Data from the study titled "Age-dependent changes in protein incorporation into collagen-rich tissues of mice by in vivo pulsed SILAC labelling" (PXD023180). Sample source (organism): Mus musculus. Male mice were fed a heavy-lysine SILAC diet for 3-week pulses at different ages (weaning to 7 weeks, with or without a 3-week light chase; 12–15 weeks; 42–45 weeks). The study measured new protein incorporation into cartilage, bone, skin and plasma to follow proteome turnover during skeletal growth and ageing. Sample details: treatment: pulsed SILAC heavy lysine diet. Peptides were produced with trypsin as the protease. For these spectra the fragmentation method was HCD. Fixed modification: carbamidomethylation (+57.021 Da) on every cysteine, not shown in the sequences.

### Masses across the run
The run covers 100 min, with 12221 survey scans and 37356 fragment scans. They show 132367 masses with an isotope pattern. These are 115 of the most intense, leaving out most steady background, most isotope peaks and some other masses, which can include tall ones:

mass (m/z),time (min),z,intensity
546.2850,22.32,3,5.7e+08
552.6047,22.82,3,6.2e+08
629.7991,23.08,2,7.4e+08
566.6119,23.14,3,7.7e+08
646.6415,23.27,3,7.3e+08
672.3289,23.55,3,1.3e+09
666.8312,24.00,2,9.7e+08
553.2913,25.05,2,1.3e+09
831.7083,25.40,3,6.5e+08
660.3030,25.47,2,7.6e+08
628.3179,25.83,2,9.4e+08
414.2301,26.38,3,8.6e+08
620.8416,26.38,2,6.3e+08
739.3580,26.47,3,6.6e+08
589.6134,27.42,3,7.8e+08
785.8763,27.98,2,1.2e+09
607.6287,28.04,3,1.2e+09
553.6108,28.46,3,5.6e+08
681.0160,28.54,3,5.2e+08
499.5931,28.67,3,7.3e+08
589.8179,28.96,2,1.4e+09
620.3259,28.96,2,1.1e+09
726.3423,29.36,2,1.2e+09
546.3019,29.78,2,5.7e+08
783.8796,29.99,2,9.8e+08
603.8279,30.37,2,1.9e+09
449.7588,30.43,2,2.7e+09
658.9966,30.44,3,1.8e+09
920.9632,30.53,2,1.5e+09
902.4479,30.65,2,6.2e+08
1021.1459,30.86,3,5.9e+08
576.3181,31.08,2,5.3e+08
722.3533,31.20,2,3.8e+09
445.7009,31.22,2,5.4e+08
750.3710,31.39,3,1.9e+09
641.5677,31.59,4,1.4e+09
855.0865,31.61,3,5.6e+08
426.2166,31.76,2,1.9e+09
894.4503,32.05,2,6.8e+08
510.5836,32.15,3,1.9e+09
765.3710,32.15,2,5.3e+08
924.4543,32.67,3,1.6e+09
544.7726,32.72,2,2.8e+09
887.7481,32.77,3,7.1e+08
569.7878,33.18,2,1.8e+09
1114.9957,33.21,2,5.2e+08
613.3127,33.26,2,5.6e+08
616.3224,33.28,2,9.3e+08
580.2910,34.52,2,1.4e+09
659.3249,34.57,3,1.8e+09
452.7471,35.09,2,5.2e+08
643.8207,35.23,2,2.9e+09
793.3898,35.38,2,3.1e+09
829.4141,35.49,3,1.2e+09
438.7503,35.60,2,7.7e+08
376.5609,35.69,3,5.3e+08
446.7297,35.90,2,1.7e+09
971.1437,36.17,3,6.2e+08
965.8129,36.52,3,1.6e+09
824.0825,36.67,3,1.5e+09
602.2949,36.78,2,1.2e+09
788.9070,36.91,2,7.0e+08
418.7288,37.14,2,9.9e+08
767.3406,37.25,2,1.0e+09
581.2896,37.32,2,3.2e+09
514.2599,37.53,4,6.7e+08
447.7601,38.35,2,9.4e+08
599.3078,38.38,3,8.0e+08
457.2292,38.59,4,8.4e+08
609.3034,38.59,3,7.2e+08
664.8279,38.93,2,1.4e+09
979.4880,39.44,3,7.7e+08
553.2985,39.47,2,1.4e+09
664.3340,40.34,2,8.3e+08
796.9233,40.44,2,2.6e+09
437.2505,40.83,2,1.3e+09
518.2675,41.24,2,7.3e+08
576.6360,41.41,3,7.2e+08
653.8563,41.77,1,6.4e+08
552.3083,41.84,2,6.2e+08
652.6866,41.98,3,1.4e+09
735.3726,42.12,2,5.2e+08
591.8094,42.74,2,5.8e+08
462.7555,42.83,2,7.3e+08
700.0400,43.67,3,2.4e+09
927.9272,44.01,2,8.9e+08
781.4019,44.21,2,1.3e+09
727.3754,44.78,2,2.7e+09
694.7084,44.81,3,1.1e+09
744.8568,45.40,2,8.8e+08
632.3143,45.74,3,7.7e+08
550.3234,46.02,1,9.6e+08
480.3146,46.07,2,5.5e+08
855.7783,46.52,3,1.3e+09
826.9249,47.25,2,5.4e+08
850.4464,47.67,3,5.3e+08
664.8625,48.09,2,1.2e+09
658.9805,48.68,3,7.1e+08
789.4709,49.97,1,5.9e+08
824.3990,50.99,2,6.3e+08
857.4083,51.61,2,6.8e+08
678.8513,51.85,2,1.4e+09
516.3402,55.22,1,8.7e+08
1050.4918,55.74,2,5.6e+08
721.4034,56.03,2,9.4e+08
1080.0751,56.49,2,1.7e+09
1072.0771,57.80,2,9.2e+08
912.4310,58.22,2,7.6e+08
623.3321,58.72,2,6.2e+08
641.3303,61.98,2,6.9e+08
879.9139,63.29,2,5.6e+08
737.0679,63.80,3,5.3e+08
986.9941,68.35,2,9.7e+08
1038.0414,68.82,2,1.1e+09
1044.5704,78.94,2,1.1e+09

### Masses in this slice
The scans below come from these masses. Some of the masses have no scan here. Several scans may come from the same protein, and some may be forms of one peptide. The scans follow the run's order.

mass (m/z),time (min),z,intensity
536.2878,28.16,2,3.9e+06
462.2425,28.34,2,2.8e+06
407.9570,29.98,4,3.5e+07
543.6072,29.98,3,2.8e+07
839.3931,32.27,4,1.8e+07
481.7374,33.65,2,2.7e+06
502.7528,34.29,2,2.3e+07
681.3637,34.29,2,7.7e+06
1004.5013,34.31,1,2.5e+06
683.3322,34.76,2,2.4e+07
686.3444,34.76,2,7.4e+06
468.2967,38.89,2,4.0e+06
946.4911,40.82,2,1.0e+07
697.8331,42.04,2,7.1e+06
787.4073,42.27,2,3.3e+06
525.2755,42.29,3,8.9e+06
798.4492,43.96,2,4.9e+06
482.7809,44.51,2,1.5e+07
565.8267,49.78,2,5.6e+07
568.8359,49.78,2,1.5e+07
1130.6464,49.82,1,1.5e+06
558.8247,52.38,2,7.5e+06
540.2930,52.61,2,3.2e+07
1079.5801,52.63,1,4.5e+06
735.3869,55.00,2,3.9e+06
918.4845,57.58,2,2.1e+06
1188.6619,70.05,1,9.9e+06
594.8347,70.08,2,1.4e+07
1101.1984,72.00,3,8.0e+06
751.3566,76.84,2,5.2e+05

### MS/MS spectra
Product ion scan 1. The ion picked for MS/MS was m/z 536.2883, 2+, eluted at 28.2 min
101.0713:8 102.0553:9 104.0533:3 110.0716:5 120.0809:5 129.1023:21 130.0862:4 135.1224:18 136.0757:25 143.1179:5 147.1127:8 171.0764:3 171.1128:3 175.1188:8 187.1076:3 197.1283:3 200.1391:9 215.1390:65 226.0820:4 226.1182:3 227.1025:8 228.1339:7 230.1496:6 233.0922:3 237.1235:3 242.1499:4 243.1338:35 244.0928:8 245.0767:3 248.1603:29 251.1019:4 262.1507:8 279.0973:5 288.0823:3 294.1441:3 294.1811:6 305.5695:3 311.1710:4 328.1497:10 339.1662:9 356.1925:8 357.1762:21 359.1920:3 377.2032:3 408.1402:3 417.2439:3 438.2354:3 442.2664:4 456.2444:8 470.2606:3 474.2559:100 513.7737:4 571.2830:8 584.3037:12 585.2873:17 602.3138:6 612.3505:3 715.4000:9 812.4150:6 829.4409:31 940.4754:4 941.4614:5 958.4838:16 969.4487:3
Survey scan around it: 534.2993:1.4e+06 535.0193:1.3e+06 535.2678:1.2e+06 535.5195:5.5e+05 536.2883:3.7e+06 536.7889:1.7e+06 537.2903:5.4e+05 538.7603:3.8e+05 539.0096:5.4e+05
Fragment matches: y1 +K (147.11) | y2 +T (248.16) | y3 +E (377.20) | y4 +P (474.26) | y5 +Q (602.31) | y6 +L (715.40) | y7 +N (829.44) | y8 +E (958.48) | b2 +IE (243.13) | b3 +N (357.18) | b4 +L (470.26) | y1-H2O (129.10) | y1-NH3 (130.09) | y2-H2O (230.15) | y3-H2O (359.19) | y4-H2O (456.24) | y5-H2O (584.30) | y5-NH3 (585.29) | y7-NH3 (812.42) | y8-H2O (940.48) | y8-NH3 (941.46) | b3-H2O (339.17) | a2 (215.14) | a4 (442.27) | internal NL-CO (200.14) | internal EN-H2O (226.08) | internal QP (226.12) | internal PE (227.10) | internal NL (228.13) | internal LQ (242.15) | internal EN (244.09) | internal PET (328.15) | internal NLQ (356.19) | Q immonium (101.07) | E immonium (102.06)
First choice: IENLQPETK (confident, 99%)
From: Collagen alpha-1(XII) chain (Col12a1, Q60847)

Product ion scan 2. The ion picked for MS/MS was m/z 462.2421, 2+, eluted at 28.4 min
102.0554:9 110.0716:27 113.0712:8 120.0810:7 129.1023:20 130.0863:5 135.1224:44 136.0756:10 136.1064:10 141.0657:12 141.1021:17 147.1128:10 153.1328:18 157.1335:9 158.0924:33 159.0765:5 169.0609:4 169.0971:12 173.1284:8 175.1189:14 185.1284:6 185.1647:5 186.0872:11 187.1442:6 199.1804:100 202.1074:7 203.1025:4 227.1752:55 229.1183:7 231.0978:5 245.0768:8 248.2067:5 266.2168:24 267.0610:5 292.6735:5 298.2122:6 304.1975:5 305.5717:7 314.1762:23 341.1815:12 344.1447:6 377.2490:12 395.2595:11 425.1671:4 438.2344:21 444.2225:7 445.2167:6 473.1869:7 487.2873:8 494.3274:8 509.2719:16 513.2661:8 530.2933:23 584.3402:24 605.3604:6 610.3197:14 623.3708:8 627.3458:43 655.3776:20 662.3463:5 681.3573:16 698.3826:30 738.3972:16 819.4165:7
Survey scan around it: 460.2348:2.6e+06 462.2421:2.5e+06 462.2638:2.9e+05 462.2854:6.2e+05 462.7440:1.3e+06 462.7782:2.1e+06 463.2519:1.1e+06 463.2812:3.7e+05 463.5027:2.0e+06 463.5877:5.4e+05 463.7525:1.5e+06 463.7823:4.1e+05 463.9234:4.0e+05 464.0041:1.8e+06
Fragment matches: y1 +K[Label:13C(6)] (153.13) | y2 +L (266.22) | y3 +E (395.26) | y4 +V (494.33) | y5 +E (623.37) | y6 +D (738.40) | b2 +NA (186.09) | y1-H2O (135.12) | y1-NH3 (136.11) | y2-H2O (248.21) | y3-H2O (377.25) | y5-H2O (605.36) | b2-NH3 (169.06) | a2 (158.09) | E immonium (102.06)
First choice: NADEVELK[Label:13C(6)] (confident, 99%)
From: Collagen alpha-1(XII) chain (Col12a1, Q60847)

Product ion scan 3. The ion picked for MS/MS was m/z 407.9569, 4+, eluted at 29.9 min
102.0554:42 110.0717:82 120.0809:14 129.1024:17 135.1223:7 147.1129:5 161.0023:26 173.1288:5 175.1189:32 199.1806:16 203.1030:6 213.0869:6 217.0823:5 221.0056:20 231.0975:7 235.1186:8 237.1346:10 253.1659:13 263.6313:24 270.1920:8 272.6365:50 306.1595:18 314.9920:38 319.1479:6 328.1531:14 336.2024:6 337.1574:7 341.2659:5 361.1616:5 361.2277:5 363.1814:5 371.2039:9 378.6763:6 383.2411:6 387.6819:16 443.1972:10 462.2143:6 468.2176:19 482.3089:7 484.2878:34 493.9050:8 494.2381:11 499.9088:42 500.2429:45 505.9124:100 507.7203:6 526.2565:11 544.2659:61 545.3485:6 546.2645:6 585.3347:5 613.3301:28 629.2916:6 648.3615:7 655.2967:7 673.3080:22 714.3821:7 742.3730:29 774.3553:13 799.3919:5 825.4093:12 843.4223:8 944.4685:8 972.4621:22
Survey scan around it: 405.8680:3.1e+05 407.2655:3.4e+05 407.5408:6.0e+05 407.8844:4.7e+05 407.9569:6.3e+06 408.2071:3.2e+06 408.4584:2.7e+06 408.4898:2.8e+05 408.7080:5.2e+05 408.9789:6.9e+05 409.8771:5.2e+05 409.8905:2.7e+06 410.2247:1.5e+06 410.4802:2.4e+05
Fragment matches: y1 +R (175.12) | y2 +M (306.16) | y4 +HT (544.27) | y4^2 (272.64) | y5 +E (673.31) | y5^2 (337.16) | y6 +T (774.36) | y6^2 (387.68) | y11^3 (468.22) | y12^3 +L (505.91) | y4-H2O (526.26) | y4-H2O^2 (263.63) | y5-H2O (655.30) | y5-H2O^2 (328.15) | y6-H2O^2 (378.68) | y7-H2O^2 (443.20) | y8-H2O^2 (507.72) | a2 (199.18) | internal ET-CO (203.10) | internal ET-H2O (213.09) | internal ET (231.10) | internal LR (270.19) | internal RVD (371.20) | internal LRVD (484.29) | internal RVDE (500.24) | E immonium (102.06) | H immonium (110.07)
First choice: ILRVDEETEHTMR (confident, 99%)
From: Collagen alpha-1(XII) chain (Col12a1, Q60847)

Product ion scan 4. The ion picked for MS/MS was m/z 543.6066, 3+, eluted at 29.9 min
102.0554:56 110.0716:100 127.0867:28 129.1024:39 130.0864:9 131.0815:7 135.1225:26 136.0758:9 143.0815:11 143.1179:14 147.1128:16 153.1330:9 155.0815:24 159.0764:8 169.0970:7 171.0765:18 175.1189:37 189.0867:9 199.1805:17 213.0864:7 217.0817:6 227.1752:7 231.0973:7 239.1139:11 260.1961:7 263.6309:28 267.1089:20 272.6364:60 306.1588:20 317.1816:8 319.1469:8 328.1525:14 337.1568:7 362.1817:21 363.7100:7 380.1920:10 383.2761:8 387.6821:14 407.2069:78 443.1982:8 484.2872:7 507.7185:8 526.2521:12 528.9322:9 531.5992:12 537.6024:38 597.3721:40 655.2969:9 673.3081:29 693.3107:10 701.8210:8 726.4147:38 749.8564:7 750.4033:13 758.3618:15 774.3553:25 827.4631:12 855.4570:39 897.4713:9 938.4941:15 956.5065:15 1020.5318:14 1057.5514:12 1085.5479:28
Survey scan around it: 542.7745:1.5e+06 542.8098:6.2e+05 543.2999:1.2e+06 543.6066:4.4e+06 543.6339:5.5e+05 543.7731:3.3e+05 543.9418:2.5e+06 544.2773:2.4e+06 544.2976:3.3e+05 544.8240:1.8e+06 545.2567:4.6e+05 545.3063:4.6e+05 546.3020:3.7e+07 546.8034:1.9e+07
The same neutral mass as scan 3, in a different charge state and at about the same time. The peaks in common include scan 3's y1, y2, y4^2, y5, y5^2, y6 and y6^2.
Fragment matches: y1 +R (175.12) | y2 +M (306.16) | y3 +T (407.21) | y4^2 +H (272.64) | y5 +E (673.31) | y5^2 (337.16) | y6 +T (774.36) | y6^2 (387.68) | y11^2 (701.82) | y12^2 +L (758.36) | b2 +IL (227.18) | b3 +R (383.28) | b5 +VD (597.37) | b6 +E (726.41) | b6^2 (363.71) | b7 +E (855.46) | b8 +T (956.51) | b9 +E (1085.55) | y4-H2O (526.25) | y4-H2O^2 (263.63) | y5-H2O (655.30) | y5-H2O^2 (328.15) | y7-H2O^2 (443.20) | y8-H2O^2 (507.72) | y11-NH3^2 (693.31) | y12-NH3^2 (749.86) | b8-H2O (938.49) | a2 (199.18) | a7 (827.46) | a9 (1057.55) | prec-H2O^3 (537.60) | internal ET-H2O (213.09) | internal ET (231.10) | internal HT (239.11) | internal EH (267.11) | internal LRVD (484.29) | E immonium (102.06) | H immonium (110.07)
First choice: ILRVDEETEHTMR (confident, 99%)
From: Collagen alpha-1(XII) chain (Col12a1, Q60847)

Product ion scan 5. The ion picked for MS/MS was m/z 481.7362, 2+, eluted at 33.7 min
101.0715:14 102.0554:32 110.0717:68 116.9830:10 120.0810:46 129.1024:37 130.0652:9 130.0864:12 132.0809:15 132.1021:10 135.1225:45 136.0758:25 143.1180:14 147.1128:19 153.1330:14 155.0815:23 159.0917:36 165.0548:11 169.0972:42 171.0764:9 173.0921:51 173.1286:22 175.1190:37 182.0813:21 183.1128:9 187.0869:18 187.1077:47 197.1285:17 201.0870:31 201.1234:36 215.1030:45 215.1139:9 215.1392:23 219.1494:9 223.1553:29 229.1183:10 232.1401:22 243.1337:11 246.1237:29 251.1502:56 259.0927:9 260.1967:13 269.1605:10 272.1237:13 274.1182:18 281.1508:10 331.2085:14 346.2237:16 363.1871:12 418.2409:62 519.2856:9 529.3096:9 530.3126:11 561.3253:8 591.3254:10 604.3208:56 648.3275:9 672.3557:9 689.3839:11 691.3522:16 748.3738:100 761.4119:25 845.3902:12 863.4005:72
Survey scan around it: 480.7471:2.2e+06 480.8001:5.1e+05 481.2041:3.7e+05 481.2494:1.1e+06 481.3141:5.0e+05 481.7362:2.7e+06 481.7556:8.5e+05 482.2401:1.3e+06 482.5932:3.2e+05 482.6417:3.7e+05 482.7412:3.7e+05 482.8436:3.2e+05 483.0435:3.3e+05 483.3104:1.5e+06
Fragment matches: y1 +R (175.12) | y2 +G (232.14) | y3 +V (331.21) | y4 +S (418.24) | y5 +W (604.32) | y6 +S (691.35) | y7 +G (748.37) | y8 +D (863.40) | b2 +VD (215.10) | b3 +G (272.12) | y2-NH3 (215.11) | y8-H2O (845.39) | a2 (187.11) | W immonium (159.09)
First choice: VDGSWSVGR (confident, 99%)
From: Collagen alpha-1(XII) chain (Col12a1, Q60847)

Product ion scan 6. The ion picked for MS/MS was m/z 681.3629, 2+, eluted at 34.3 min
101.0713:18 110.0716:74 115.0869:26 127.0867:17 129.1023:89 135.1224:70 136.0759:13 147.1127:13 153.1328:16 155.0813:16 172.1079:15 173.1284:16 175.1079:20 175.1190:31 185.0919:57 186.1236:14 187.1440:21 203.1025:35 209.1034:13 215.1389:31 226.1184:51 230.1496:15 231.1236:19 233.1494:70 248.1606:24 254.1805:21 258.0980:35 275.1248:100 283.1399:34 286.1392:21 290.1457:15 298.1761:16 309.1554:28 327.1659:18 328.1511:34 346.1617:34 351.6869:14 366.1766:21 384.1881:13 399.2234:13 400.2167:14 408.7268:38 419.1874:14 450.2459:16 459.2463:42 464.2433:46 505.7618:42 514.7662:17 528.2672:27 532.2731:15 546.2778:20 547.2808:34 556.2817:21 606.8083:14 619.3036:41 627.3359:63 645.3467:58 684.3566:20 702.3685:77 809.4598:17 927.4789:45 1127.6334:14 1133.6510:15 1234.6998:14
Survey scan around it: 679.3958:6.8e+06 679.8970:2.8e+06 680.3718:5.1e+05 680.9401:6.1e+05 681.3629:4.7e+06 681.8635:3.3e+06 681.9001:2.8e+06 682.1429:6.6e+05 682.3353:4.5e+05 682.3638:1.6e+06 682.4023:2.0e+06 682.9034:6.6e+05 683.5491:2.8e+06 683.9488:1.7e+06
Fragment matches: y2 +TL (233.15) | b2 +HH (275.12) | b3 +A (346.16) | b4 +L (459.25) | b5 +S (546.28) | b6 +V (645.35) | b7 +G (702.37) | b7^2 (351.69) | b8^2 +P (400.22) | b9 +Q (927.48) | b9^2 (464.24) | b10^2 +T (514.77) | y2-H2O (215.14) | b3-H2O (328.15) | b5-H2O (528.27) | b6-H2O (627.34) | b7-H2O (684.36) | b10-H2O^2 (505.76) | b11-H2O^2 (556.28) | b12-H2O^2 (606.81) | internal GP-CO (127.09) | internal GP (155.08) | internal TT-CO (175.11) | internal TT-H2O (185.09) | internal TT (203.10) | internal HA (209.10) | internal PQ (226.12) | internal GPQ (283.14) | internal PQT-H2O (309.16) | internal PQT (327.17) | internal GPQT (384.19) | Q immonium (101.07) | H immonium (110.07)
First choice: HHALSVGPQTTTL (confident, 99%)
From: Collagen alpha-1(XII) chain (Col12a1, Q60847)

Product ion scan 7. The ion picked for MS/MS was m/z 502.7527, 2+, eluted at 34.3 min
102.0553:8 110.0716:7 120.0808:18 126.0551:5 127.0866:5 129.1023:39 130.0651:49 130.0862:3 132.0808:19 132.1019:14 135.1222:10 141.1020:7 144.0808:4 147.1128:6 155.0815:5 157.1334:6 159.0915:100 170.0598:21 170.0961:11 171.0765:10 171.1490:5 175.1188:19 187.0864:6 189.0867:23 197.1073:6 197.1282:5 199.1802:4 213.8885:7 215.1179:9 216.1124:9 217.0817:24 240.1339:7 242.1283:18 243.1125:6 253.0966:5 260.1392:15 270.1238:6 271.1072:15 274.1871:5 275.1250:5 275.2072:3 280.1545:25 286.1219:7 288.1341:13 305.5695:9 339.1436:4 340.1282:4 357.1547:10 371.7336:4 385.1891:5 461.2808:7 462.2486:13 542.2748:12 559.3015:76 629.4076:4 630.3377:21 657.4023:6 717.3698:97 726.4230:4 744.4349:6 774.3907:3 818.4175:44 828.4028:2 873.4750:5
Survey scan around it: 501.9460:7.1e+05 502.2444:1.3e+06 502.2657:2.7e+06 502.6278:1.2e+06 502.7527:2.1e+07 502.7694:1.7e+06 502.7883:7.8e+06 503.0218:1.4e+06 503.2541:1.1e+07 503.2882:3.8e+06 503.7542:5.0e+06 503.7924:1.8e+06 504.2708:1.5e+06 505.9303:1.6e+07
Fragment matches: y1 +R (175.12) | y2 +V (274.19) | y4 +GM (462.25) | y5 +P (559.30) | y5^2 (280.15) | y6 +A (630.34) | y7 +S (717.37) | y8 +T (818.42) | b2 +WT (288.13) | y5-NH3 (542.27) | b2-H2O (270.12) | b3-H2O (357.15) | a2 (260.14) | internal PG-CO (127.09) | internal PG (155.08) | internal TS-H2O (171.08) | internal TS (189.09) | internal PGM (286.12) | internal PGMV (385.19) | W immonium (159.09)
First choice: WTSAPGMVR (confident, 99%)
From: Collagen alpha-1(XII) chain (Col12a1, Q60847)

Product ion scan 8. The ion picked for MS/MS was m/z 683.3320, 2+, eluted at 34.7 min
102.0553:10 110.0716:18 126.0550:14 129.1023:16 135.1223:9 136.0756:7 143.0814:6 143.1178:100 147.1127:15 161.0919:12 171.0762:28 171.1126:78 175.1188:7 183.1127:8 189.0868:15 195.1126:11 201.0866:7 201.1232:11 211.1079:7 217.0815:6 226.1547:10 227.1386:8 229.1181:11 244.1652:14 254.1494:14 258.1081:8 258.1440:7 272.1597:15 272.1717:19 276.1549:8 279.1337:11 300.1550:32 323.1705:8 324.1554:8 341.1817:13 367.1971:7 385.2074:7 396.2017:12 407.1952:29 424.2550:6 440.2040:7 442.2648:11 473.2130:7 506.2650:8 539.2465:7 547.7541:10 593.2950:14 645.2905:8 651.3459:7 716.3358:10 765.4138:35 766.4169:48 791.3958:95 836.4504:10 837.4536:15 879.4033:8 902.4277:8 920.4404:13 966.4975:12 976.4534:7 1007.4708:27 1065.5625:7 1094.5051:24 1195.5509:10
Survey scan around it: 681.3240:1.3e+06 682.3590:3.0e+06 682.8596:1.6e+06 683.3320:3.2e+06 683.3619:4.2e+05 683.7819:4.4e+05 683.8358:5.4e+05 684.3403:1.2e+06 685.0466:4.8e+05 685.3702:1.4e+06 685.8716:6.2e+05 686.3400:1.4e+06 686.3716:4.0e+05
Fragment matches: y1 +K (147.11) | y2 +E (276.15) | y3 +M (407.20) | y4 +V (506.27) | y5 +S (593.30) | y7 +PT (791.40) | y7^2 (396.20) | y8 +E (920.44) | y9 +S (1007.47) | y10 +S (1094.51) | y10^2 (547.75) | y11 +T (1195.55) | b2 +GL (171.11) | b3 +T (272.16) | y1-H2O (129.10) | y2-H2O (258.14) | y8-H2O (902.43) | y10-NH3^2 (539.25) | b3-H2O (254.15) | b4-H2O (341.18) | a2 (143.12) | a3 (244.17) | internal TS-CO (161.09) | internal TS-H2O (171.08) | internal TS (189.09) | internal SE (217.08) | internal PTSV (385.21) | internal PTSVME (645.29) | E immonium (102.06)
First choice: GLTSSEPTSVMEK (confident, 99%)
From: Collagen alpha-1(XII) chain (Col12a1, Q60847)
Probably co-isolated: AVEVEAPPEPTPK, 2+, precursor 682.36. Ions: b3 (300.16) | y4 (442.26) | y7 (765.41) | y8 (836.45)

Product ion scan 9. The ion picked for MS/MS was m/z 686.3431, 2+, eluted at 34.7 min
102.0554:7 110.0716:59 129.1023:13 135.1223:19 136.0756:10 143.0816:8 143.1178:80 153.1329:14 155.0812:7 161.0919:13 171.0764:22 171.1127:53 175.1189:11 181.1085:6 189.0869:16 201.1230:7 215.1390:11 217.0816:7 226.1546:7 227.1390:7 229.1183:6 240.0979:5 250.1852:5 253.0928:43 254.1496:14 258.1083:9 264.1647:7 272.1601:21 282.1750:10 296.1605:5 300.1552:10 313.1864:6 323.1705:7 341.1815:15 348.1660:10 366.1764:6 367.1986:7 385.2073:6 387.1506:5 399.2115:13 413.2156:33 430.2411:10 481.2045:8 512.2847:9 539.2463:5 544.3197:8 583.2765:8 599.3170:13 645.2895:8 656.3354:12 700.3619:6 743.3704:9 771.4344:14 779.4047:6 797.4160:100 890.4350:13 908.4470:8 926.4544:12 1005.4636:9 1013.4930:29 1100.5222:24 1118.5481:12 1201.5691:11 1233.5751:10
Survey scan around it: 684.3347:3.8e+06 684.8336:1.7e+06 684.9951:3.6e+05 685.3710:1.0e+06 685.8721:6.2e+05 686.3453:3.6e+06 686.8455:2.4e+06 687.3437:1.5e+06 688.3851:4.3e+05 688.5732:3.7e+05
Against scan 8, this peptide measures about 6.02 Da heavier. Shared peaks include that scan's b2 and b3. Moved by the same mass: scan 8's y1 to 153.13, y2 to 282.18, y3 to 413.22, y4 to 512.28, y5 to 599.32.
Fragment matches: y1 +K[Label:13C(6)] (153.13) | y2 +E (282.18) | y3 +M (413.22) | y4 +V (512.28) | y5 +S (599.32) | y6 +T (700.36) | y7 +P (797.42) | y7^2 (399.21) | y8 +E (926.45) | y9 +S (1013.49) | y10 +S (1100.52) | y11 +T (1201.57) | b2 +GL (171.11) | b3 +T (272.16) | y1-H2O (135.12) | y2-H2O (264.16) | y7-H2O (779.40) | y8-H2O (908.45) | b3-H2O (254.15) | b4-H2O (341.18) | a2 (143.12) | internal TS-CO (161.09) | internal TS-H2O (171.08) | internal TS (189.09) | internal LT (215.14) | internal SE (217.08) | internal PTSV (385.21) | internal PTSVME (645.29) | E immonium (102.06)
First choice: GLTSSEPTSVMEK[Label:13C(6)] (confident, 99%)
From: Collagen alpha-1(XII) chain (Col12a1, Q60847)

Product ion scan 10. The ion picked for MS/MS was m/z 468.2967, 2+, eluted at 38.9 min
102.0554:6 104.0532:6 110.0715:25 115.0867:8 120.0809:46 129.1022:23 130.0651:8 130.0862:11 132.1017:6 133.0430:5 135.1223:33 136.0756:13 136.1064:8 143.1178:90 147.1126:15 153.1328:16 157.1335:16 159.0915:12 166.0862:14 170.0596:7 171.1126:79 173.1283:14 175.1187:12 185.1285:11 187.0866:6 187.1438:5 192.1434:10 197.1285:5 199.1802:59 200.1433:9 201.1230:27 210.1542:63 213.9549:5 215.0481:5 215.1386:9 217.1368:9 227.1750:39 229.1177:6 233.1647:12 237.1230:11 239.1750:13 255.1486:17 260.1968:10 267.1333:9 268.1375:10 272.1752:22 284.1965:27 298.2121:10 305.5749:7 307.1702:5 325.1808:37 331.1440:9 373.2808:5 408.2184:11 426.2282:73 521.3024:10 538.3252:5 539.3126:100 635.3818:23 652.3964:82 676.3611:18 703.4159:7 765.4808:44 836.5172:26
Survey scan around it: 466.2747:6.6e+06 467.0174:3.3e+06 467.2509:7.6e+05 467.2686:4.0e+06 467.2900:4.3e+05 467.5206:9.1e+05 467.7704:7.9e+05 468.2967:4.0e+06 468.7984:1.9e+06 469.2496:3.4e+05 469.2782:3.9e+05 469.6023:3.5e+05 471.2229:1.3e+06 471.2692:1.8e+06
Fragment matches: y1 +K[Label:13C(6)] (153.13) | y2 +G (210.15) | y3 +D (325.18) | y4 +T (426.23) | y5 +I (539.31) | y6 +I (652.40) | y7 +I (765.48) | y8 +A (836.52) | b2 +VA (171.11) | b3 +I (284.20) | y1-H2O (135.12) | y1-NH3 (136.11) | y2-H2O (192.14) | y3-H2O (307.17) | y4-H2O (408.22) | y5-H2O (521.30) | a2 (143.12) | internal AI-CO (157.13) | internal AI (185.13) | internal IT-CO (187.14) | internal IT-H2O (197.13) | internal II-CO (199.18) | internal IT (215.14) | internal II (227.18) | internal AII (298.21)
First choice: VAIIITDGK[Label:13C(6)] (confident, 99%)
From: Collagen alpha-1(XII) chain (Col12a1, Q60847)

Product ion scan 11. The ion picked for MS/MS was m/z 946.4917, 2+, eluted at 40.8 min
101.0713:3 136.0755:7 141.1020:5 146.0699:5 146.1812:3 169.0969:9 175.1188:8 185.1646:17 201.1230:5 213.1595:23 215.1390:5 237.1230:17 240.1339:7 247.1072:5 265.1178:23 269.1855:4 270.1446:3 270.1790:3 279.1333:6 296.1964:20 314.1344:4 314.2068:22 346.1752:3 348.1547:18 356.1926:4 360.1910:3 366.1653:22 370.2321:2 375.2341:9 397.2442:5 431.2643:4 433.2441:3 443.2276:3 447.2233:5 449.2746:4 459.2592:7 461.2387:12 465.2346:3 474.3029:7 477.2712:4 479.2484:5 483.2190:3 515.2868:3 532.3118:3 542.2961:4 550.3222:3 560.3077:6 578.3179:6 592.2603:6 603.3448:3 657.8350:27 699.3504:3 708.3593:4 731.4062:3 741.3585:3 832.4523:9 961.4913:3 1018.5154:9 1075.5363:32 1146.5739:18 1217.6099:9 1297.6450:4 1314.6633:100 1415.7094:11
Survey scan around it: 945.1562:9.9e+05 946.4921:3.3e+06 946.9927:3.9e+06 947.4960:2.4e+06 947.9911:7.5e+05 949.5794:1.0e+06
Fragment matches: y1 +R (175.12) | y3 +TV (375.23) | y4 +V (474.30) | y5 +E (603.34) | y6 +Q (731.41) | y7 +T (832.45) | y8 +E (961.49) | y9 +G (1018.52) | y10 +G (1075.54) | y11 +A (1146.57) | y12 +A (1217.61) | y13 +P (1314.66) | y13^2 (657.84) | y14 +T (1415.71) | y14^2 (708.36) | b2 +LV (213.16) | b3 +T (314.21) | b4 +Y (477.27) | b5 +T (578.32) | y13-NH3 (1297.65) | y14-H2O^2 (699.35) | b3-H2O (296.20) | b4-H2O (459.26) | b5-H2O (560.31) | a2 (185.16) | a4 (449.27) | a5 (550.32) | internal PA-CO (141.10) | internal PA (169.10) | internal VT (201.12) | internal TY-CO (237.12) | internal PAA (240.13) | internal TY-H2O (247.11) | internal TY (265.12) | internal TPA (270.14) | internal TYT-H2O (348.15) | internal TYT (366.17) | internal VTYT (465.23) | internal PAAGGE (483.22) | Q immonium (101.07) | Y immonium (136.08)
First choice: LVTYTPAAGGETQEVTVR (confident, 99%)
From: Collagen alpha-1(XII) chain (Col12a1, Q60847)

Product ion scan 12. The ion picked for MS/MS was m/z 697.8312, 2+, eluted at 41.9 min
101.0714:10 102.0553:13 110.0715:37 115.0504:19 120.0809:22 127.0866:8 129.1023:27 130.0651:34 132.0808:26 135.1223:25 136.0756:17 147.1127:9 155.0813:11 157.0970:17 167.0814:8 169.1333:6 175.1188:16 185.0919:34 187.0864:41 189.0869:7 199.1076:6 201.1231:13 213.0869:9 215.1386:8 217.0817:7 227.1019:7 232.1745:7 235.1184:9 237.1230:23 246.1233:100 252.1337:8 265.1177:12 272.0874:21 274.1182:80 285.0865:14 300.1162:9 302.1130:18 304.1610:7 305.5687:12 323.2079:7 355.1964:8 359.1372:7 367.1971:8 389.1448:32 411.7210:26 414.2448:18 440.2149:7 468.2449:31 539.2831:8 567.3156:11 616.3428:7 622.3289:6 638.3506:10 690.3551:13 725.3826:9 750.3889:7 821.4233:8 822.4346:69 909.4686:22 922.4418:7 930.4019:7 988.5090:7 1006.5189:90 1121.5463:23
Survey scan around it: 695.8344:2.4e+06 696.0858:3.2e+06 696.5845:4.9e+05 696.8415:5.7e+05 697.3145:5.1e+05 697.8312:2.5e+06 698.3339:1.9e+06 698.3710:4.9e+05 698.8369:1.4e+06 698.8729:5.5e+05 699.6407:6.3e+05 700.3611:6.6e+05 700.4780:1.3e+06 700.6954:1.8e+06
Fragment matches: y1 +K (147.11) | y3 +GY (367.20) | y4 +T (468.24) | y5 +V (567.32) | y6 +A (638.35) | y7 +S (725.38) | y8 +P (822.43) | y8^2 (411.72) | y9 +S (909.47) | y10 +P (1006.52) | y11 +D (1121.55) | b2 +SW (274.12) | b3 +D (389.14) | y1-H2O (129.10) | y10-H2O (988.51) | a2 (246.12) | internal PS-CO (157.10) | internal PS-H2O (167.08) | internal PS (185.09) | internal VT (201.12) | internal DP (213.09) | internal DPS (300.12) | internal WD (302.11) | internal PSAV (355.20) | internal PSPSA (440.21) | internal PSPSAV (539.28) | Y immonium (136.08)
First choice: SWDPSPSAVTGYK (confident, 99%)
From: Collagen alpha-1(XII) chain (Col12a1, Q60847)

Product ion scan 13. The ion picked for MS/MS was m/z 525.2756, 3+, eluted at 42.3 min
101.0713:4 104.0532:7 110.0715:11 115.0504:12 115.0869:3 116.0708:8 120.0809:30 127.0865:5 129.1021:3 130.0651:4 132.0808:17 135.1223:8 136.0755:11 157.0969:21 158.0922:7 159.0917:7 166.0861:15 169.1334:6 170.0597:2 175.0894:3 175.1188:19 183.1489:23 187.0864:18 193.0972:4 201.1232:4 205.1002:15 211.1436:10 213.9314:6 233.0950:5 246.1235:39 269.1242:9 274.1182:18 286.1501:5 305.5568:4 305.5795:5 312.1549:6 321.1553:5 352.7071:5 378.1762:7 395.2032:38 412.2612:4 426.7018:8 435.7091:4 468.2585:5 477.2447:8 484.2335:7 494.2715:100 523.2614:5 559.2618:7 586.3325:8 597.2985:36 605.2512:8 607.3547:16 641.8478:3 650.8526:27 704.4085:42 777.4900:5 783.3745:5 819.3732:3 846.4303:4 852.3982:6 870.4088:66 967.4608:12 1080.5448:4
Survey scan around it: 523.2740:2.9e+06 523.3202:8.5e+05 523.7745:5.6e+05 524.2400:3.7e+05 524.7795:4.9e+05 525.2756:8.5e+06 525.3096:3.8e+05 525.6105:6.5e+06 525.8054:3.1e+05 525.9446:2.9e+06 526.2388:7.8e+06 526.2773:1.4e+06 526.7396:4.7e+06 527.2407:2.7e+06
Fragment matches: y1 +R (175.12) | y3 +GY (395.20) | y4 +V (494.27) | y5 +I (607.35) | y6 +P (704.41) | y6^2 (352.71) | y10^2 (586.33) | y11^2 +E (650.85) | b2 +SW (274.12) | b4 +ER (559.26) | b7 +PVD (870.41) | b7^2 (435.71) | b8 +P (967.46) | b8^2 (484.23) | b9 +I (1080.54) | y1-NH3 (158.09) | y2-NH3 (321.16) | y3-NH3 (378.18) | y4-NH3 (477.24) | y11-H2O^2 (641.85) | b7-H2O (852.40) | b7-H2O^2 (426.70) | a2 (246.12) | internal VG-CO (129.10) | internal VG (157.10) | internal PI-CO (183.15) | internal PI (211.14) | internal ER (286.15) | internal PVD (312.15) | internal RPVD (468.26) | Y immonium (136.08) | W immonium (159.09)
First choice: SWERPVDPIVGYR (confident, 99%)
From: Collagen alpha-1(XII) chain (Col12a1, Q60847)

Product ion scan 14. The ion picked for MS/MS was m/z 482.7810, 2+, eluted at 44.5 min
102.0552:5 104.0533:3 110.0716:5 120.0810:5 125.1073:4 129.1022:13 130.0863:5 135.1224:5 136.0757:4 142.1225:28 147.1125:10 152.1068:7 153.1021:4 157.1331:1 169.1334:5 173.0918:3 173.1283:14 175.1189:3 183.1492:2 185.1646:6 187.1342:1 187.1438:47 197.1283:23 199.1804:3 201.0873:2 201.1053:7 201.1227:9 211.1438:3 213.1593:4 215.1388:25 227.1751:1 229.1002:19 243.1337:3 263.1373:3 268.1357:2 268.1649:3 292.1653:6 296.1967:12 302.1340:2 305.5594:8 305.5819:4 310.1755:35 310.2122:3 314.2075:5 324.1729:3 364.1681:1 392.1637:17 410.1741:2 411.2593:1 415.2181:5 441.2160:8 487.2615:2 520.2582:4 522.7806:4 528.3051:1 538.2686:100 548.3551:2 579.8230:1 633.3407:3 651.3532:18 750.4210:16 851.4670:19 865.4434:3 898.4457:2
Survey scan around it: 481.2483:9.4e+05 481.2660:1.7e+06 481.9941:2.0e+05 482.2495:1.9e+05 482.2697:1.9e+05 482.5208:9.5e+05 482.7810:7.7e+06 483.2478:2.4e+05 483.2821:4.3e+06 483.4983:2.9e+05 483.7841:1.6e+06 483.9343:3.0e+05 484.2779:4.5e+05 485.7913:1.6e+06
Fragment matches: y1 +K (147.11) | y2 +Y (310.18) | y3 +M (441.22) | y4 +P (538.27) | y5 +L (651.35) | y6 +V (750.42) | y7 +T (851.47) | b2 +IT (215.14) | b3 +V (314.21) | y1-H2O (129.10) | y1-NH3 (130.09) | y2-H2O (292.17) | y4-H2O (520.26) | b2-H2O (197.13) | b3-H2O (296.20) | a2 (187.14) | internal TV-CO (173.13) | internal LP-CO (183.15) | internal VL-CO (185.16) | internal PM-CO (201.11) | internal TV (201.12) | internal LP (211.14) | internal VL (213.16) | internal PM (229.10) | internal VLP (310.21) | internal PMY (392.16) | internal TVLP (411.26) | M immonium (104.05) | Y immonium (136.08)
First choice: ITVLPMYK (confident, 99%)
From: Collagen alpha-1(XII) chain (Col12a1, Q60847)

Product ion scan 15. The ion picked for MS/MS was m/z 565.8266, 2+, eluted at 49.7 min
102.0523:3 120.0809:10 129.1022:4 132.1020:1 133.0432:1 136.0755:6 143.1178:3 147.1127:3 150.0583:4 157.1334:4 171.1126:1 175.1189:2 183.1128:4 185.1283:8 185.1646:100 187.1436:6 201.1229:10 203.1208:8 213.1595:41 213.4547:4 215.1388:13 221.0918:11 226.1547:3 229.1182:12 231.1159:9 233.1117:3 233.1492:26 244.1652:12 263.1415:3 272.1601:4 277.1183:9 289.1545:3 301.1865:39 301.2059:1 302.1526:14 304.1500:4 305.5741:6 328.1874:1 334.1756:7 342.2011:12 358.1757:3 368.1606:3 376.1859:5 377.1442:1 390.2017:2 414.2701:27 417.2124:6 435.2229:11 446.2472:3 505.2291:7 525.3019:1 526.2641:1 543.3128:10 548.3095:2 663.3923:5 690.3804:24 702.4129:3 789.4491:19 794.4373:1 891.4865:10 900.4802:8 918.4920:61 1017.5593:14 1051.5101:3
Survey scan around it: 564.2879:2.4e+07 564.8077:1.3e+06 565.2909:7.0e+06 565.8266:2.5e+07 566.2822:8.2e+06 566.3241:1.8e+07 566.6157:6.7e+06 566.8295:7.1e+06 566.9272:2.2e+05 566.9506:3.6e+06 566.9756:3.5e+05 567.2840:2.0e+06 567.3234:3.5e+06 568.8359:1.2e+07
Fragment matches: y1 +K (147.11) | y2 +P (244.17) | y3 +G (301.19) | y4 +I (414.27) | y5 +E (543.31) | y5^2 (272.16) | y6 +F (690.38) | y7 +V (789.45) | y8 +E (918.49) | y9 +V (1017.56) | b2 +IV (213.16) | b3 +E (342.20) | y1-H2O (129.10) | y2-H2O (226.15) | y5-H2O (525.30) | y8-H2O (900.48) | a2 (185.16) | internal IG-CO (143.12) | internal IG (171.11) | internal VE-CO (201.12) | internal VE (229.12) | internal FE (277.12) | internal VEV (328.19) | internal EVF-H2O (358.18) | internal EVF (376.19) | internal FEI (390.20) | internal EVFE (505.23) | F immonium (120.08)
First choice: IVEVFEIGPK (confident, 99%)
From: Collagen alpha-1(XII) chain (Col12a1, Q60847)
Probably co-isolated: VGINDFCPMGFGVKR, 3+, precursor 566.28. Ions: y1 (175.12) | y6 (663.39) | y7 (794.44) | y8 (891.49) | y9 (1051.51)

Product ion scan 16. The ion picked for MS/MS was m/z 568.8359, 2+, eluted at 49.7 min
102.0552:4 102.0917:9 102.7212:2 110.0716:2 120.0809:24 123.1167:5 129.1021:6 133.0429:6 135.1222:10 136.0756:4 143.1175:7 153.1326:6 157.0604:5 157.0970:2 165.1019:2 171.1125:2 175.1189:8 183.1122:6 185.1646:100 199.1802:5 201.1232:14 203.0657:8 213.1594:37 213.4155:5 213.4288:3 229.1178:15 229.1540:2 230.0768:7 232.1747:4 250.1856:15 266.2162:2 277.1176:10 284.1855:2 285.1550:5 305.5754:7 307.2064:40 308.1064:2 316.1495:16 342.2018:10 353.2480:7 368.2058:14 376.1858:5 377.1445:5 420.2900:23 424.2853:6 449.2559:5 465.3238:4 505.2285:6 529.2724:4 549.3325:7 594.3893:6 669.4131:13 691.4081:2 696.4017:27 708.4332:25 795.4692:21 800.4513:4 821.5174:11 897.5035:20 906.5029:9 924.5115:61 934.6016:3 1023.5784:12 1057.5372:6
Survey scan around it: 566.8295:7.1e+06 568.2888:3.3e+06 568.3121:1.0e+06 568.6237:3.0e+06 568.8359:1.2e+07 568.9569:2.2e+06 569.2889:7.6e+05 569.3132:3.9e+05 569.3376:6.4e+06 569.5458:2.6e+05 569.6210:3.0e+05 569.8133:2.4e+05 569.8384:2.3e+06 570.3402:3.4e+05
Compared with scan 15, the neutral mass is about 6.02 Da heavier. Recurring here: that scan's b2 and b3. Moved by the same mass: scan 15's y1 to 153.13, y2 to 250.19, y3 to 307.21, y4 to 420.29, y5 to 549.33.
Fragment matches: y1 +K[Label:13C(6)] (153.13) | y2 +P (250.19) | y3 +G (307.21) | y4 +I (420.29) | y5 +E (549.33) | y6 +F (696.40) | y7 +V (795.47) | y8 +E (924.51) | y9 +V (1023.58) | b2 +IV (213.16) | b3 +E (342.20) | y1-H2O (135.12) | y2-H2O (232.17) | y8-H2O (906.50) | a2 (185.16) | internal IG-CO (143.12) | internal IG (171.11) | internal VE-CO (201.12) | internal VE (229.12) | internal FE (277.12) | internal EVF (376.19) | internal EVFE (505.23) | E immonium (102.06) | F immonium (120.08)
First choice: IVEVFEIGPK[Label:13C(6)] (confident, 99%)
From: Collagen alpha-1(XII) chain (Col12a1, Q60847)

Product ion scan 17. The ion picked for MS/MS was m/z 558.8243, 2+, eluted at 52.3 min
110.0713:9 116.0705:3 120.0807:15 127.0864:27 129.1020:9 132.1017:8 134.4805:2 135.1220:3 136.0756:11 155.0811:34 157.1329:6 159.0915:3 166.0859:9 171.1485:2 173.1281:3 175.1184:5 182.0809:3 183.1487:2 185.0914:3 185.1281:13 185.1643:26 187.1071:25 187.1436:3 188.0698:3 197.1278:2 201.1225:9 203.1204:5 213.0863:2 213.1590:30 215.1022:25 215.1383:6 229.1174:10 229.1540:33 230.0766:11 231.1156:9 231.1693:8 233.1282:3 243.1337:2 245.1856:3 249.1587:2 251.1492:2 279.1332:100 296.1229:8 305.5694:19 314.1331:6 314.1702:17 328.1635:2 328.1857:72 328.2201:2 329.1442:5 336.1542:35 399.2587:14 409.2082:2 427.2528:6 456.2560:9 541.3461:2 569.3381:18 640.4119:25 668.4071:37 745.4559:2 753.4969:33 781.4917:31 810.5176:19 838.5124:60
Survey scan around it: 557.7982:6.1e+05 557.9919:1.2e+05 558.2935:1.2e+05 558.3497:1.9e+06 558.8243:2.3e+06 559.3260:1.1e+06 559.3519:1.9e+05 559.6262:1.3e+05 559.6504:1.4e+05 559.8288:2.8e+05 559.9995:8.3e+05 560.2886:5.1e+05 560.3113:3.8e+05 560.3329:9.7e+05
Fragment matches: y1 +Y (182.08) | y2 +P (279.13) | y3 +G (336.15) | b4 (456.26) | b5 +L (569.34) | b6 +V (668.41) | b7 +L (781.49) | b8 +G (838.51) | a5 (541.35) | a6 (640.41) | a7 (753.50) | a8 (810.52) | Y immonium (136.08)
First choice: RLGELVLGPY (confident, 99%)
From: Collagen alpha-1(XII) chain (Col12a1, Q60847)

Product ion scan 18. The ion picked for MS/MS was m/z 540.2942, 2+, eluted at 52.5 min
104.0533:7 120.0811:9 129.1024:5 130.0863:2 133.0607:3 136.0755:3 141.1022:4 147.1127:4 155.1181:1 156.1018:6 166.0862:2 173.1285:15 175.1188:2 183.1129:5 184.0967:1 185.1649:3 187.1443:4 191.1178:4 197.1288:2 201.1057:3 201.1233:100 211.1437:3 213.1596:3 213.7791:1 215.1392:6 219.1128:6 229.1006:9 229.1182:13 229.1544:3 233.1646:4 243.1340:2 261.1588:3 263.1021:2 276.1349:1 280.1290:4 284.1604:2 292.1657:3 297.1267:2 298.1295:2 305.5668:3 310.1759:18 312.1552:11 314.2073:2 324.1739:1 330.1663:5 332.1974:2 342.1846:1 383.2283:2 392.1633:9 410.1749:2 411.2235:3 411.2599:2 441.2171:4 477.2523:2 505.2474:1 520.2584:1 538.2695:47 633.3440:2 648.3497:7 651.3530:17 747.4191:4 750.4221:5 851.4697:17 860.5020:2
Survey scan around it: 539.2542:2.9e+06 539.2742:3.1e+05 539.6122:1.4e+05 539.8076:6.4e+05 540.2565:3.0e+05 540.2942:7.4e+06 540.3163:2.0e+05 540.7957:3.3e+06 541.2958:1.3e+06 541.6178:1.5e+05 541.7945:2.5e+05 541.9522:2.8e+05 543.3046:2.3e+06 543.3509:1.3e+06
Relative to scan 14, the neutral mass is about 115.03 Da heavier. The peaks in common include that scan's y1, y2, y3, y4, y5, y6 and y7. Moved by the same mass: scan 14's b2 to 330.17 (b3 here).
Fragment matches: y1 +K (147.11) | y2 +Y (310.18) | y3 +M (441.22) | y4 +P (538.27) | y5 +L (651.35) | y6 +V (750.42) | y7 +T (851.47) | b2 +DI (229.12) | b3 +T (330.17) | y1-H2O (129.10) | y1-NH3 (130.09) | y2-H2O (292.17) | y4-H2O (520.26) | b3-H2O (312.16) | b4-H2O (411.22) | a2 (201.12) | internal VL-CO (185.16) | internal IT-CO (187.14) | internal IT-H2O (197.13) | internal PM-CO (201.11) | internal LP (211.14) | internal VL (213.16) | internal IT (215.14) | internal PM (229.10) | internal ITV (314.21) | internal LPM (342.18) | internal PMY (392.16) | internal TVLP (411.26) | internal LPMY (505.25) | M immonium (104.05) | Y immonium (136.08)
First choice: DITVLPMYK (confident, 99%)
From: Collagen alpha-1(XII) chain (Col12a1, Q60847)

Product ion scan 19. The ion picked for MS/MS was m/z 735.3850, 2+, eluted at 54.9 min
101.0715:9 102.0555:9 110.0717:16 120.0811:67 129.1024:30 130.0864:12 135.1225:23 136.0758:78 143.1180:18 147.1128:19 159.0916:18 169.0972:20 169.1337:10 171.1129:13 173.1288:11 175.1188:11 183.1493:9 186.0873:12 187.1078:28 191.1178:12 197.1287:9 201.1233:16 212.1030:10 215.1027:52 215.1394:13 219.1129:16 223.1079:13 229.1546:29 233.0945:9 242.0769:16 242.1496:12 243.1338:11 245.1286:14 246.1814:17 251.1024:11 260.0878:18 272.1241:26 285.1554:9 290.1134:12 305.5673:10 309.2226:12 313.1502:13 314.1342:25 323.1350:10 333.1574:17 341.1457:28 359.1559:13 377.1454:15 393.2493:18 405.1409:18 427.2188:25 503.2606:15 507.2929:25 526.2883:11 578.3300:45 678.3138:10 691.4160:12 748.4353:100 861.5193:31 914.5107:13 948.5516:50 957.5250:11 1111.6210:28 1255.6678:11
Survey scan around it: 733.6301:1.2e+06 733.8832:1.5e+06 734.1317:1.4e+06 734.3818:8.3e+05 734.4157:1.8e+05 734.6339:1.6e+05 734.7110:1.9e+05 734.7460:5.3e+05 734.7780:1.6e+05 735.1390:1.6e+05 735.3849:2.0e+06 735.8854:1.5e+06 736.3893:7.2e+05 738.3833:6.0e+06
Fragment matches: y1 +K (147.11) | y2 +V (246.18) | y3 +F (393.25) | y4 +N (507.29) | y5 +A (578.33) | y6 +I (691.42) | y7 +G (748.44) | y8 +I (861.52) | y9 +S (948.55) | y10 +Y (1111.62) | y12 +GS (1255.67) | b2 +VD (215.10) | b3 +G (272.12) | b4 +S (359.16) | y1-H2O (129.10) | y1-NH3 (130.09) | y2-NH3 (229.15) | b4-H2O (341.15) | a2 (187.11) | internal IG-CO (143.12) | internal IG (171.11) | internal SI-CO (173.13) | internal AN (186.09) | internal SI (201.12) | internal SY-CO (223.11) | internal DGS-H2O (242.08) | internal GIA (242.15) | internal SY (251.10) | internal DGS (260.09) | internal ANF (333.16) | F immonium (120.08) | Y immonium (136.08)
First choice: VDGSYSIGIANFVK (confident, 99%)
From: Collagen alpha-1(XII) chain (Col12a1, Q60847)

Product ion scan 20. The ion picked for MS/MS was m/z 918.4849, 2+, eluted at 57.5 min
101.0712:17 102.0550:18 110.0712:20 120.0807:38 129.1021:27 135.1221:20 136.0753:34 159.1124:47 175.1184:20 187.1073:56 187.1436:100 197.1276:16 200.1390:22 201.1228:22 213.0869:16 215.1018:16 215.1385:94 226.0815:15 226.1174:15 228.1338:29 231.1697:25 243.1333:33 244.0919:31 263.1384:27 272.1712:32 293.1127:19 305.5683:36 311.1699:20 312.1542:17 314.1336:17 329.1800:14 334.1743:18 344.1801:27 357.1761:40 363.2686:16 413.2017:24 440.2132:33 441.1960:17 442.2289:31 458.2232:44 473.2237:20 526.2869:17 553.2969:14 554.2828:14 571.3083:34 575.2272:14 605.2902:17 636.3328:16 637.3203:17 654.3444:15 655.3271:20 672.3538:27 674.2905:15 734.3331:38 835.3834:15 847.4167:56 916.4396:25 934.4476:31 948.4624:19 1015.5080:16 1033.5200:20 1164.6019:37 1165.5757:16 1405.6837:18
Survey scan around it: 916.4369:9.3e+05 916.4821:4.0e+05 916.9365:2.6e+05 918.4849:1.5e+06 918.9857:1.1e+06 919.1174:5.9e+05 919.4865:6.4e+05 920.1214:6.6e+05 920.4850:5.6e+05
Fragment matches: y2 +VI (231.17) | y10 (1164.60) | b2 +TL (215.14) | b3 +E (344.18) | b4 +N (458.22) | b5 +L (571.31) | b6 +T (672.35) | b12 (1405.68) | b2-H2O (197.13) | b4-H2O (440.21) | b4-NH3 (441.20) | b5-H2O (553.30) | b5-NH3 (554.28) | b6-H2O (654.34) | b6-NH3 (655.33) | a2 (187.14) | internal NLT-H2O (311.17) | internal TPD (314.13) | internal NLT (329.18) | internal LEN (357.18) | internal PDTK (442.23) | internal PDTKY (605.29) | internal PDTKYE (734.33) | E immonium (102.06) | Y immonium (136.08)
First choice: TLENLTPDTKYEISVI (probable, 90%)
From: Collagen alpha-1(XII) chain (Col12a1, Q60847)

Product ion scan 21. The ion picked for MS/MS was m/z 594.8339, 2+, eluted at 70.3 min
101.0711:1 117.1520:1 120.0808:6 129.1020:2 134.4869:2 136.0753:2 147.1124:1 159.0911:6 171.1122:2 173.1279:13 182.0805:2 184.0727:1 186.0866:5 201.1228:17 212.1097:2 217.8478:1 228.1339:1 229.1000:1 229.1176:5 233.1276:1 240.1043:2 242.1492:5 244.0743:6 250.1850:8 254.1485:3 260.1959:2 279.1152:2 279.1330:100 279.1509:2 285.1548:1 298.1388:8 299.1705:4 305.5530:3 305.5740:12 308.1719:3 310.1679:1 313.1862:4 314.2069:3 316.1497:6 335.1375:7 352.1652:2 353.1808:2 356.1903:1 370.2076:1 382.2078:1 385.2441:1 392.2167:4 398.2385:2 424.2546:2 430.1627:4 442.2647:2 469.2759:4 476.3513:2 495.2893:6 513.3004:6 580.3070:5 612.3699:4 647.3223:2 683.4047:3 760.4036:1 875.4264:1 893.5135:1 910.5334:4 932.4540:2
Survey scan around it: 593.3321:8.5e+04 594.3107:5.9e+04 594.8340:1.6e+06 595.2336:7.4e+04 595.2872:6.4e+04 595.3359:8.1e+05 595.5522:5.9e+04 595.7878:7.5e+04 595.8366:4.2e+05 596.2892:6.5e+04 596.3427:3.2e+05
Fragment matches: y1 +Y (182.08) | y2 +P (279.13) | y3 +L (392.22) | b2 +SL (201.12) | b3 +L (314.21) | b4 +Q (442.26) | b5 +A (513.30) | b6 +V (612.37) | b7 +A (683.40) | b9 +NL (910.53) | b4-H2O (424.25) | b5-H2O (495.29) | b9-NH3 (893.51) | a2 (173.13) | internal AV (171.11) | internal AN (186.09) | internal NL (228.13) | internal LQ (242.15) | internal VAN (285.15) | internal QAV (299.17) | internal LQA (313.19) | internal AVAN (356.19) | internal QAVA (370.21) | internal VANL (398.24) | Q immonium (101.07) | Y immonium (136.08)
First choice: SLLQAVANLPY (confident, 99%)
From: Collagen alpha-1(XII) chain (Col12a1, Q60847)

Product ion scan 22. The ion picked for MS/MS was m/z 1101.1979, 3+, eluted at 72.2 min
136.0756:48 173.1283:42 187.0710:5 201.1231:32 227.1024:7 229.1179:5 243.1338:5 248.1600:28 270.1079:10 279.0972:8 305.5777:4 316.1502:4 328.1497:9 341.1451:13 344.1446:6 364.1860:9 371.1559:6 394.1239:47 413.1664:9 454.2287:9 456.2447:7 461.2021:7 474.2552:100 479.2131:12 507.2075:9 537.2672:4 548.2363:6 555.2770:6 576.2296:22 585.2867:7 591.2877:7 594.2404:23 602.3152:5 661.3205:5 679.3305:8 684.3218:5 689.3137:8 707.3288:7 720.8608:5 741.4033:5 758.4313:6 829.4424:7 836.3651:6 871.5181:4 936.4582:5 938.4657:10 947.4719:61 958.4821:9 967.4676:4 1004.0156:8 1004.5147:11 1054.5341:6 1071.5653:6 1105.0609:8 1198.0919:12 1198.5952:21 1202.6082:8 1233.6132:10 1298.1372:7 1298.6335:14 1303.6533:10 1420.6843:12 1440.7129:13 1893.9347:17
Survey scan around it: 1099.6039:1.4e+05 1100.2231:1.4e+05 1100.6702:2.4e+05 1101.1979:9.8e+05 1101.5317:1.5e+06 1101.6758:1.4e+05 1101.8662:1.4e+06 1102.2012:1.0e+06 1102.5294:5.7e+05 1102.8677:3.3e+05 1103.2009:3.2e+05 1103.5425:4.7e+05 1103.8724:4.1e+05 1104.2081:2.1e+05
Against scan 1, this peptide measures about 2230.01 Da heavier. Shared peaks include that scan's y2, y4, y5, y7 and y8.
Fragment matches: y2 +TK (248.16) | y4 +PE (474.26) | y5 +Q (602.32) | y7 +NL (829.44) | y8 +E (958.48) | y9 +I (1071.57) | y10 +M (1202.61) | y11 +T (1303.65) | y12 +H (1440.71) | y12^2 (720.86) | y17 (1893.93) | y17^2 (947.47) | y18^2 +L (1004.02) | y19^2 +T (1054.53) | y20^2 +T (1105.06) | y22^2 +GE (1198.09) | y23^2 +A (1233.61) | y24^2 +E (1298.14) | b2 +SL (201.12) | b3 +Y (364.19) | b4 +D (479.21) | b5 +D (594.24) | b6 +I (707.33) | b7 +E (836.37) | y4-H2O (456.24) | y4-NH3^2 (229.12) | y5-NH3 (585.29) | y17-H2O^2 (938.47) | b4-H2O (461.20) | b5-H2O (576.23) | b6-H2O (689.31) | a2 (173.13) | a6 (679.33) | internal GE (187.07) | internal PE (227.10) | internal IE (243.13) | internal PGD (270.11) | internal YD (279.10) | internal PET (328.15) | internal PGDA (341.15) | internal DDI (344.14) | internal YDD (394.12) | internal PGDAI (454.23) | internal LYDD (507.21) | internal PGDAIH (591.29) | Y immonium (136.08) | y18^2+i (1004.51) | y22^2+i (1198.60) | y24^2+i (1298.63)
First choice: SLYDDIEAGETTLPGDAIHTMIENLQPETK (confident, 99%)
From: Collagen alpha-1(XII) chain (Col12a1, Q60847)

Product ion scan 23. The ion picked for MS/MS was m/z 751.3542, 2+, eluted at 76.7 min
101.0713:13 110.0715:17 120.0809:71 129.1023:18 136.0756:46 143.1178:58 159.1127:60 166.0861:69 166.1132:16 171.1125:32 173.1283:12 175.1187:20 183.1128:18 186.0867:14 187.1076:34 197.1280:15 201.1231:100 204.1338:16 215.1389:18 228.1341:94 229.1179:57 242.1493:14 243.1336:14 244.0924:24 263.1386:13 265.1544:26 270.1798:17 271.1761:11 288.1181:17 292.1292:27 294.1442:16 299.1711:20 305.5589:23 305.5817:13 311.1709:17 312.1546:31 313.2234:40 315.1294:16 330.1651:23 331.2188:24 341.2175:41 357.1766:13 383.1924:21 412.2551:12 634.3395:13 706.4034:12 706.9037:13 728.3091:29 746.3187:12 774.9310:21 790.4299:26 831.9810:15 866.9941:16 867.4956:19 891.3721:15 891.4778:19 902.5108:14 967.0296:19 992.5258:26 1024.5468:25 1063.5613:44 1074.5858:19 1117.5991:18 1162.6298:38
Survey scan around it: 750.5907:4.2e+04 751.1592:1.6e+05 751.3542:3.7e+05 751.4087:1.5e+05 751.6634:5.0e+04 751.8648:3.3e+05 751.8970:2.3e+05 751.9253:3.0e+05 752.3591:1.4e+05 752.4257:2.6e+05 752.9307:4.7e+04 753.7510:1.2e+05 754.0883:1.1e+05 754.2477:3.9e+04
Fragment matches: y1 +F (166.09) | y2 +V (265.15) | b2 +DL (229.12) | b3 +T (330.17) | b7 (746.32) | b3-H2O (312.15) | b4-H2O (383.19) | b7-H2O (728.31) | b8-H2O (891.37) | a2 (201.12) | internal TAD (288.12) | Q immonium (101.07) | F immonium (120.08) | Y immonium (136.08)
First choice: DLTADTEYQISVF (likely, 80%); else none of these (unlikely, 20%)
From: Collagen alpha-1(XII) chain (Col12a1, Q60847), if the peptide is right

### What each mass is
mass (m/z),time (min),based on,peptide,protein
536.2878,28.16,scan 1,IENLQPETK,Col12a1
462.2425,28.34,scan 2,NADEVELK[Label:13C(6)],Col12a1
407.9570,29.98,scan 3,ILRVDEETEHTMR,Col12a1
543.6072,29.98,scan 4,ILRVDEETEHTMR,Col12a1
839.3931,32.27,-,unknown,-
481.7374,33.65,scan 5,VDGSWSVGR,Col12a1
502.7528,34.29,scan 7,WTSAPGMVR,Col12a1
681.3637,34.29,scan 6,HHALSVGPQTTTL,Col12a1
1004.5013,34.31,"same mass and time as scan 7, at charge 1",WTSAPGMVR,Col12a1
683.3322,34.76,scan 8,GLTSSEPTSVMEK,Col12a1
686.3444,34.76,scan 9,GLTSSEPTSVMEK[Label:13C(6)],Col12a1
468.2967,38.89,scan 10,VAIIITDGK[Label:13C(6)],Col12a1
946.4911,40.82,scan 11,LVTYTPAAGGETQEVTVR,Col12a1
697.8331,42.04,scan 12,SWDPSPSAVTGYK,Col12a1
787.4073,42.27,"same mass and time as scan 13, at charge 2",SWERPVDPIVGYR,Col12a1
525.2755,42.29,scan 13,SWERPVDPIVGYR,Col12a1
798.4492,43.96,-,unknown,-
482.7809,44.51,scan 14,ITVLPMYK,Col12a1
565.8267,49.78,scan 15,IVEVFEIGPK,Col12a1
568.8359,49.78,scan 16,IVEVFEIGPK[Label:13C(6)],Col12a1
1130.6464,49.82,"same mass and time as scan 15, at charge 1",IVEVFEIGPK,Col12a1
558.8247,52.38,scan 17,RLGELVLGPY,Col12a1
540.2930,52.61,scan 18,DITVLPMYK,Col12a1
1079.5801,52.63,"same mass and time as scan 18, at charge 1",DITVLPMYK,Col12a1
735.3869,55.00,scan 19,VDGSYSIGIANFVK,Col12a1
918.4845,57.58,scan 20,TLENLTPDTKYEISVI,Col12a1
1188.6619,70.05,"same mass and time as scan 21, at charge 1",SLLQAVANLPY,Col12a1
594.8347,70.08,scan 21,SLLQAVANLPY,Col12a1
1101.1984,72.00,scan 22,SLYDDIEAGETTLPGDAIHTMIENLQPETK,Col12a1
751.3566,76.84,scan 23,DLTADTEYQISVF (uncertain),"Col12a1, if the peptide is right"

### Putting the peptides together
- Scans 1, 2, 3, 4, 5, 6, 7, 8, 9, 10, 11, 12, 13, 14, 15, 16, 17, 18, 19, 20, 21 and 22: 19 peptides of Collagen alpha-1(XII) chain (Col12a1, Q60847). These scans cover residues 44-56, 145-153, 244-252, 353-365, 377-389, 409-421, 445-458, 778-793, 845-862, 925-933, 941-970, 1001-1013, 1062-1070, 1129-1138, 1225-1234, 1261-1271 and 1337-1344 of its 3120 residues. Scan 23 may belong here too.